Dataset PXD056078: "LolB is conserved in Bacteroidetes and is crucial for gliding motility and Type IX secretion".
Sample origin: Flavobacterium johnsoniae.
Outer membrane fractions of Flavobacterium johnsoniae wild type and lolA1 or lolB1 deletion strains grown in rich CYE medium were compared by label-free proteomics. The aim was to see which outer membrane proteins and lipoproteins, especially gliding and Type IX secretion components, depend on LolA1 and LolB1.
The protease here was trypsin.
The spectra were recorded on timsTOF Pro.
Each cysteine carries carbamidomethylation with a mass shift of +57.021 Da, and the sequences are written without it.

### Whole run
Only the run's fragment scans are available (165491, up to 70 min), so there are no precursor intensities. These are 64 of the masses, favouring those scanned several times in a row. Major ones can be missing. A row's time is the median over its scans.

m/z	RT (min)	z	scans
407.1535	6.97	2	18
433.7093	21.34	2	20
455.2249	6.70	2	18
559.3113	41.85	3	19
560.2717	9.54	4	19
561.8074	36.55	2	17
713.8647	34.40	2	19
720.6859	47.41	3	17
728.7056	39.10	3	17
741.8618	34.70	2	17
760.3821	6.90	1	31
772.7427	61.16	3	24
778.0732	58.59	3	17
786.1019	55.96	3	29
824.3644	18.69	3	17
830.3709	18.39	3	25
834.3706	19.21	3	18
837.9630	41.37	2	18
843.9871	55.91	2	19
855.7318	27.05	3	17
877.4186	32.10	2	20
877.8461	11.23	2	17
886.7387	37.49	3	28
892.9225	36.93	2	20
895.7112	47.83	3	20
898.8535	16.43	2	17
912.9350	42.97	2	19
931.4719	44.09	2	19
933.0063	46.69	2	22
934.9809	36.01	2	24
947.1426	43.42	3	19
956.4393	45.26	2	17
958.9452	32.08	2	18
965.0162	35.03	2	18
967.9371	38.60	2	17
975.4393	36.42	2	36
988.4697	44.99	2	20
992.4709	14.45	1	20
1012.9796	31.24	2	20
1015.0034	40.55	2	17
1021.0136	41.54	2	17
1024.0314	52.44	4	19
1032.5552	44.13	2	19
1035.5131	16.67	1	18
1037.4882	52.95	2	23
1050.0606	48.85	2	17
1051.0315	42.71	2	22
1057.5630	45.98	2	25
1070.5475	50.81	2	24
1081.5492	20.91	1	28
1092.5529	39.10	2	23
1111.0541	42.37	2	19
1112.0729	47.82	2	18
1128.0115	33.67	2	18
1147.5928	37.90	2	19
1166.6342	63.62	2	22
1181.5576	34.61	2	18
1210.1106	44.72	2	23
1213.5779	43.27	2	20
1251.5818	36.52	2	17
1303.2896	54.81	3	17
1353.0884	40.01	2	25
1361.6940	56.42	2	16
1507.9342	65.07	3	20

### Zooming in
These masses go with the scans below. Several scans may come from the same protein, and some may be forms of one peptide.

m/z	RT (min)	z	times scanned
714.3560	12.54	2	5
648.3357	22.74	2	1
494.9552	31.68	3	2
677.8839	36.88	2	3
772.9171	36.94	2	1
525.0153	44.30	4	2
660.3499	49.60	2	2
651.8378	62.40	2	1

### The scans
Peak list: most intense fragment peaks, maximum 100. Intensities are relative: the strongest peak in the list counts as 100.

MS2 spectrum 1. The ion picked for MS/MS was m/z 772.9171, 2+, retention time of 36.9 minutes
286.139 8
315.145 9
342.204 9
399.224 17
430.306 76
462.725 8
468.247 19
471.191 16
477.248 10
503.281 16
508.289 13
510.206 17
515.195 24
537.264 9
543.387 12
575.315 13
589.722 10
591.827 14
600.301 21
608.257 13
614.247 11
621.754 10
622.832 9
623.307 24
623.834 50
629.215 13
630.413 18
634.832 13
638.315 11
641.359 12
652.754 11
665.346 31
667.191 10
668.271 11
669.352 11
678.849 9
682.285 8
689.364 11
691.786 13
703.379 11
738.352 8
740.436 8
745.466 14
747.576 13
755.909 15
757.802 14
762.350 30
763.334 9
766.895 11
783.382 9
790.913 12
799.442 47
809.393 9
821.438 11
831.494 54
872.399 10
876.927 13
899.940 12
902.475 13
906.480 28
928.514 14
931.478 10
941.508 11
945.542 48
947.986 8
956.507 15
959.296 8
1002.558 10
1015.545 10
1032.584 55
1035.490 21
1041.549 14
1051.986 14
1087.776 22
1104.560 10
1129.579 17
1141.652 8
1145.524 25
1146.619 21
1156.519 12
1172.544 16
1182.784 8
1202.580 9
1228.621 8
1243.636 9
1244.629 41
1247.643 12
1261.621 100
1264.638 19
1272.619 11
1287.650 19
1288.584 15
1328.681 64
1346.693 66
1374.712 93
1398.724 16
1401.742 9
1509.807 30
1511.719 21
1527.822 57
Sequence: GIIDNSNSNSIGLIK (prob. 0.99)
Source protein: Uncharacterized protein (Fjoh_3694, A5FDL3)
Peak identities: 1261.62 [y12]; 1374.71 [y13]; 430.31 [y4]; 1032.58 [y10]; 831.49 [y8]; 945.54 [y9]; 1244.63 [y12-NH3]; 1146.62 [y11]; 600.30 [b6]; 630.41 [y6]; 399.22 [b4]; 1129.58 [y11-NH3]; 1172.54 [b12]; 1398.72 [b14]; 928.51 [y9-NH3]; 543.39 [y5]; 1015.55 [y10-NH3]; 1243.64 [y12-H2O]; 678.85 [y13-H2O^2+]; 342.20 [internal IID]

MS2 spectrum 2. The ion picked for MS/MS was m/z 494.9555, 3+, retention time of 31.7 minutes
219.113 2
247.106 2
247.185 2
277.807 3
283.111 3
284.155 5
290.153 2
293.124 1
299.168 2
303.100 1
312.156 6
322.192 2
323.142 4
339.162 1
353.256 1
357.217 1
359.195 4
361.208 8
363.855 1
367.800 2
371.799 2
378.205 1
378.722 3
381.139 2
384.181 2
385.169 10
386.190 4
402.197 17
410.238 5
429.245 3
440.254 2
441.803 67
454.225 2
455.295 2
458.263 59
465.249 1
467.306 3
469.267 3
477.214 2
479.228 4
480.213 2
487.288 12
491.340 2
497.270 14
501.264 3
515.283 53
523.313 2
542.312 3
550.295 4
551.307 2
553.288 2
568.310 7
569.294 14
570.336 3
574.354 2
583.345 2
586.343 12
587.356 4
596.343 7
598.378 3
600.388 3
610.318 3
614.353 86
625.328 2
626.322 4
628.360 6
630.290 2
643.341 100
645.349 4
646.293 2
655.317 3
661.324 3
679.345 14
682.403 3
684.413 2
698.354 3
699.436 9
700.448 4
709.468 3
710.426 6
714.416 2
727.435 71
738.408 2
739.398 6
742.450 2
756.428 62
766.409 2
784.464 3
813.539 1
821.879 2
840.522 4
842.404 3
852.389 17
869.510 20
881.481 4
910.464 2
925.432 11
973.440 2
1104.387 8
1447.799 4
Sequence: KGSEIVLIGQPDVK (prob. 0.99)
Source protein: Cytochrome bd-I ubiquinol oxidase subunit 1 apoprotein (SAMN05444388_102450, A0A1M5JAS4)
Peak identities: 643.34 [y6]; 614.35 [b6]; 727.44 [b7]; 756.43 [y7]; 458.26 [y4]; 515.28 [b5]; 869.51 [y8]; 402.20 [b4]; 497.27 [b5-H2O]; 569.29 [y5-NH3]; 487.29 [a5]; 385.17 [b4-NH3]; 699.44 [a7]; 361.21 [y3]; 596.34 [b6-H2O]; 568.31 [y5-H2O]; 312.16 [internal PDV]; 739.40 [y7-NH3]; 626.32 [y6-NH3]; 840.52 [b8]; 378.72 [y7^2+]; 440.25 [y4-H2O]; 299.17 [b6-NH3^2+]; 738.41 [y7-H2O]; 625.33 [y6-H2O]

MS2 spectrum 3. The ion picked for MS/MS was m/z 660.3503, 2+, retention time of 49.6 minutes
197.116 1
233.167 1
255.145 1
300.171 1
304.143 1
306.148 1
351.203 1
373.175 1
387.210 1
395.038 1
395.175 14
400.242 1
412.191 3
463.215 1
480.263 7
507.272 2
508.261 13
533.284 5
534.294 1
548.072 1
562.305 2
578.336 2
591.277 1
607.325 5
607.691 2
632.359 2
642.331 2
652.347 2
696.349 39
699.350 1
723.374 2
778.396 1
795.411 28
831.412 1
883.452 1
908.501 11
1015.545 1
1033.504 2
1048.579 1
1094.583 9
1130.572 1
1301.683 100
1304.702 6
Sequence: QPWLVYNLMR (prob. 0.99)
Source protein: Cytochrome bd-I ubiquinol oxidase subunit 1 apoprotein (SAMN05444388_102450, A0A1M5JAS4)
Peak identities: 696.35 [y5]; 795.41 [y6]; 395.18 [b3-NH3]; 508.26 [b4-NH3]; 908.50 [y7]; 1094.58 [y8]; 533.28 [y4]; 607.33 [b5-NH3]; 412.19 [b3]; 507.27 [b4-H2O]; 562.31 [internal WLVY]; 883.45 [b7-H2O]; 300.17 [internal WL]; 778.40 [y6-NH3]

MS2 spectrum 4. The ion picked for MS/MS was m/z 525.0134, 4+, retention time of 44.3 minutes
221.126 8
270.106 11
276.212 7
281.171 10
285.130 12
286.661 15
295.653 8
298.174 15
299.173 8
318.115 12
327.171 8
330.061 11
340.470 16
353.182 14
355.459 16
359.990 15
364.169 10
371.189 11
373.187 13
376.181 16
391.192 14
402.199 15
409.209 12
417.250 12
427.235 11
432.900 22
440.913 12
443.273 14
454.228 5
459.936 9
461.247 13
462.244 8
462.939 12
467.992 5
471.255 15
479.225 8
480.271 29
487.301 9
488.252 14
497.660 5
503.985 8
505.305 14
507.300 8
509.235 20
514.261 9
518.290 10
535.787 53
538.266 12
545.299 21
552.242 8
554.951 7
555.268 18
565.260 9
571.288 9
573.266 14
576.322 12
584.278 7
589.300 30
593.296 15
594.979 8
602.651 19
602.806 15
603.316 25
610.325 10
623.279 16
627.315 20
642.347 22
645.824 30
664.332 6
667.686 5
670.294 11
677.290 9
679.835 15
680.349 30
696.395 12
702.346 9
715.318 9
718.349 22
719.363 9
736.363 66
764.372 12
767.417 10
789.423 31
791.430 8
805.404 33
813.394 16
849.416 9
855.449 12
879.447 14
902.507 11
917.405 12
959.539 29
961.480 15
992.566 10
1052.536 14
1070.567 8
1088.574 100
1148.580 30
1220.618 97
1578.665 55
Sequence: YQPVTFAAMEGIFHTEKK (prob. 0.99)
Source protein: Cytochrome bd-I ubiquinol oxidase subunit 1 apoprotein (SAMN05444388_102450, A0A1M5JAS4)
Peak identities: 1088.57 [y9]; 736.36 [b6]; 535.79 [y9-H2O^2+]; 805.40 [y14^2+]; 789.42 [y6]; 645.82 [y11^2+]; 589.30 [b5]; 959.54 [y8]; 480.27 [y8^2+]; 642.35 [y5]; 718.35 [b6-H2O]; 602.65 [y16^3+]; 471.26 [y8-H2O^2+]; 298.17 [internal PVT]; 488.25 [b4]; 505.31 [y4]; 902.51 [y7]; 571.29 [b5-H2O]; 1070.57 [y9-H2O]

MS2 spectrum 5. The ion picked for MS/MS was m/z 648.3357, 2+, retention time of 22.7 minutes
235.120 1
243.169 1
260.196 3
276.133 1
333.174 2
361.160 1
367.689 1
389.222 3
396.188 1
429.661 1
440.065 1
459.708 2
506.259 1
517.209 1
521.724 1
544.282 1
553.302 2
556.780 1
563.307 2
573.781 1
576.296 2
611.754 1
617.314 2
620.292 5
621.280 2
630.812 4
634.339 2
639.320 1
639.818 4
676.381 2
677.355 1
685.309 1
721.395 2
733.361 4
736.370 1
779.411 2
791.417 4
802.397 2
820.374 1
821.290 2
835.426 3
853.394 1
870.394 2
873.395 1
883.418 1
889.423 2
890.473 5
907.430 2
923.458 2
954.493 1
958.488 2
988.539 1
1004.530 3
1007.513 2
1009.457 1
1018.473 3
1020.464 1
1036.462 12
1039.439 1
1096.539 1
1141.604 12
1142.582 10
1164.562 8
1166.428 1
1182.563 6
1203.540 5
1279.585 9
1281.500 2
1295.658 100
Sequence: GPHNVDLSSEKI (prob. 0.99)
Source protein: Cytochrome bd-I ubiquinol oxidase subunit 1 apoprotein (SAMN05444388_102450, A0A1M5JAS4)
Peak identities: 1295.66 [prec]; 1141.60 [y10]; 1036.46 [b10]; 1164.56 [b11]; 890.47 [y8]; 733.36 [b7]; 639.82 [prec-NH3^2+]; 791.42 [y7]; 260.20 [y2]; 1004.53 [y9]; 1018.47 [b10-H2O]; 802.40 [b8-H2O]; 676.38 [y6]; 563.31 [y5]; 907.43 [b9]; 889.42 [b9-H2O]; 639.32 [prec-H2O^2+]; 243.17 [y2-NH3]; 573.78 [b11-H2O^2+]

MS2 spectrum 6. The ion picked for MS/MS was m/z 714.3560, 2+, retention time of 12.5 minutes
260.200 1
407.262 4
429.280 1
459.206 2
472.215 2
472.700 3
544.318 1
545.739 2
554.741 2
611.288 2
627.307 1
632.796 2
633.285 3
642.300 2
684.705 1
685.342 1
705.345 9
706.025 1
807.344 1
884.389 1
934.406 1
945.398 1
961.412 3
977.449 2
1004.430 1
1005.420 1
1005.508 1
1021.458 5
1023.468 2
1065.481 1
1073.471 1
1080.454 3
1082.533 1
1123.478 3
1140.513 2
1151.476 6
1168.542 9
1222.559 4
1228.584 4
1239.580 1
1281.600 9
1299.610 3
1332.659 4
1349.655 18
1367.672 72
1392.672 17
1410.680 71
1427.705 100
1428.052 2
Sequence: none found

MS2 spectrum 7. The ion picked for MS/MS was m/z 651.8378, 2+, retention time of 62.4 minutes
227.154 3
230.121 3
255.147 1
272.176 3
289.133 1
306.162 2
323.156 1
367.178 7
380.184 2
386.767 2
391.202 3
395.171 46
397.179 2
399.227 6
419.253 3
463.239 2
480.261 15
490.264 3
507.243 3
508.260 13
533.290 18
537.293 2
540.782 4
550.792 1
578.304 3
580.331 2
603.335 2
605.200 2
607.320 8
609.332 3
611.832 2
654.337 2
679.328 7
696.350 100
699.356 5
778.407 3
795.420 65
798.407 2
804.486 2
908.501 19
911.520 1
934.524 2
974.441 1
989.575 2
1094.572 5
Compared with scan 3, this peptide measures about 17.02 Da lighter. The peaks in common include that scan's y4, y5, y6, y7 and y8. Moved by the same mass: that scan's b3 to 395.17.
Sequence: [Gln->pyro-Glu]-QPWLVYNLMR (prob. 0.99)
Source protein: Cytochrome bd-I ubiquinol oxidase subunit 1 apoprotein (SAMN05444388_102450, A0A1M5JAS4)
Peak identities: 696.35 [y5]; 795.42 [y6]; 395.17 [b3]; 908.50 [y7]; 533.29 [y4]; 480.26 [a4]; 508.26 [b4]; 607.32 [b5]; 367.18 [a3]; 679.33 [y5-NH3]; 1094.57 [y8]; 778.41 [y6-NH3]; 490.26 [internal LVYN]; 306.16 [y2]; 289.13 [y2-NH3]

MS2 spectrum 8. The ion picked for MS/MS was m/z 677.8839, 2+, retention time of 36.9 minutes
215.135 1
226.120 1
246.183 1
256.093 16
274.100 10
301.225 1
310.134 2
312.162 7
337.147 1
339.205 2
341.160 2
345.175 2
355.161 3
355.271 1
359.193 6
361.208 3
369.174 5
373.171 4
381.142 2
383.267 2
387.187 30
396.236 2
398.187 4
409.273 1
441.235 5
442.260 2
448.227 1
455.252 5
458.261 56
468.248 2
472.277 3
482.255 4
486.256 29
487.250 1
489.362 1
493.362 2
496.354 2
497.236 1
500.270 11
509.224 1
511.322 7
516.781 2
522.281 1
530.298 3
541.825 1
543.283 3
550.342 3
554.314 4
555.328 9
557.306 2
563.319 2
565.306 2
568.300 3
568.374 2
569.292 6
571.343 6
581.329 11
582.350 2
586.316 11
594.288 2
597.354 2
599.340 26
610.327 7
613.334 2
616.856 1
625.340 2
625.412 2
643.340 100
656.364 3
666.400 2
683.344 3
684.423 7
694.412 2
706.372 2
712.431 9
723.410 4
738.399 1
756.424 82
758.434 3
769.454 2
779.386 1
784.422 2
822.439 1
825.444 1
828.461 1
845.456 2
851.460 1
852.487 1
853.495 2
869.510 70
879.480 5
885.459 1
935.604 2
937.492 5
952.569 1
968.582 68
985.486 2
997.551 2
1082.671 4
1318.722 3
Against scan 2, the neutral mass is about 128.09 Da lighter. Shared peaks include scan 2's y3, y4, y6, y7 and y8. Moved by the same mass: scan 2's b4 to 274.10 (b3 here), b5 to 387.19 (b4 here), b6 to 486.26 (b5 here), b7 to 599.34 (b6 here), b8 to 712.43 (b7 here).
Sequence: GSEIVLIGQPDVK (prob. 0.99)
Source protein: Cytochrome bd-I ubiquinol oxidase subunit 1 apoprotein (SAMN05444388_102450, A0A1M5JAS4)
Peak identities: 643.34 [y6]; 756.42 [y7]; 869.51 [y8]; 968.58 [y9]; 458.26 [y4]; 387.19 [b4]; 486.26 [b5]; 599.34 [b6]; 256.09 [b3-H2O]; 586.32 [y5]; 581.33 [b6-H2O]; 274.10 [b3]; 712.43 [b7]; 569.29 [y5-NH3]; 571.34 [a6]; 359.19 [a4]; 369.17 [b4-H2O]; 441.24 [y4-NH3]; 361.21 [y3]; 383.27 [internal VLIG]; 694.41 [b7-H2O]; 468.25 [b5-H2O]; 769.45 [b8]; 852.49 [y8-NH3]; 226.12 [internal QP]; 246.18 [y2]

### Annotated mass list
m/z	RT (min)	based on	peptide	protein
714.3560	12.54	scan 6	unknown	-
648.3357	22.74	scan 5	GPHNVDLSSEKI	Cytochrome bd-I ubiquinol oxidase subunit 1 apoprotein (A0A1M5JAS4)
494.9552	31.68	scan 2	KGSEIVLIGQPDVK	Cytochrome bd-I ubiquinol oxidase subunit 1 apoprotein (A0A1M5JAS4)
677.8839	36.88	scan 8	GSEIVLIGQPDVK	Cytochrome bd-I ubiquinol oxidase subunit 1 apoprotein (A0A1M5JAS4)
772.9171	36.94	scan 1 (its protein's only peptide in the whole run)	GIIDNSNSNSIGLIK	Uncharacterized protein (A5FDL3) (rests on one peptide)
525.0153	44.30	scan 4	YQPVTFAAMEGIFHTEKK	Cytochrome bd-I ubiquinol oxidase subunit 1 apoprotein (A0A1M5JAS4)
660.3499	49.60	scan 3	QPWLVYNLMR	Cytochrome bd-I ubiquinol oxidase subunit 1 apoprotein (A0A1M5JAS4)
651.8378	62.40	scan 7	[Gln->pyro-Glu]-QPWLVYNLMR	Cytochrome bd-I ubiquinol oxidase subunit 1 apoprotein (A0A1M5JAS4)

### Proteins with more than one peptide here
- Scans 2, 3, 4, 5, 7 and 8: 5 peptides of Cytochrome bd-I ubiquinol oxidase subunit 1 apoprotein (SAMN05444388_102450, A0A1M5JAS4). These scans cover residues 261-291, 398-407 and 450-461 of its 461 residues.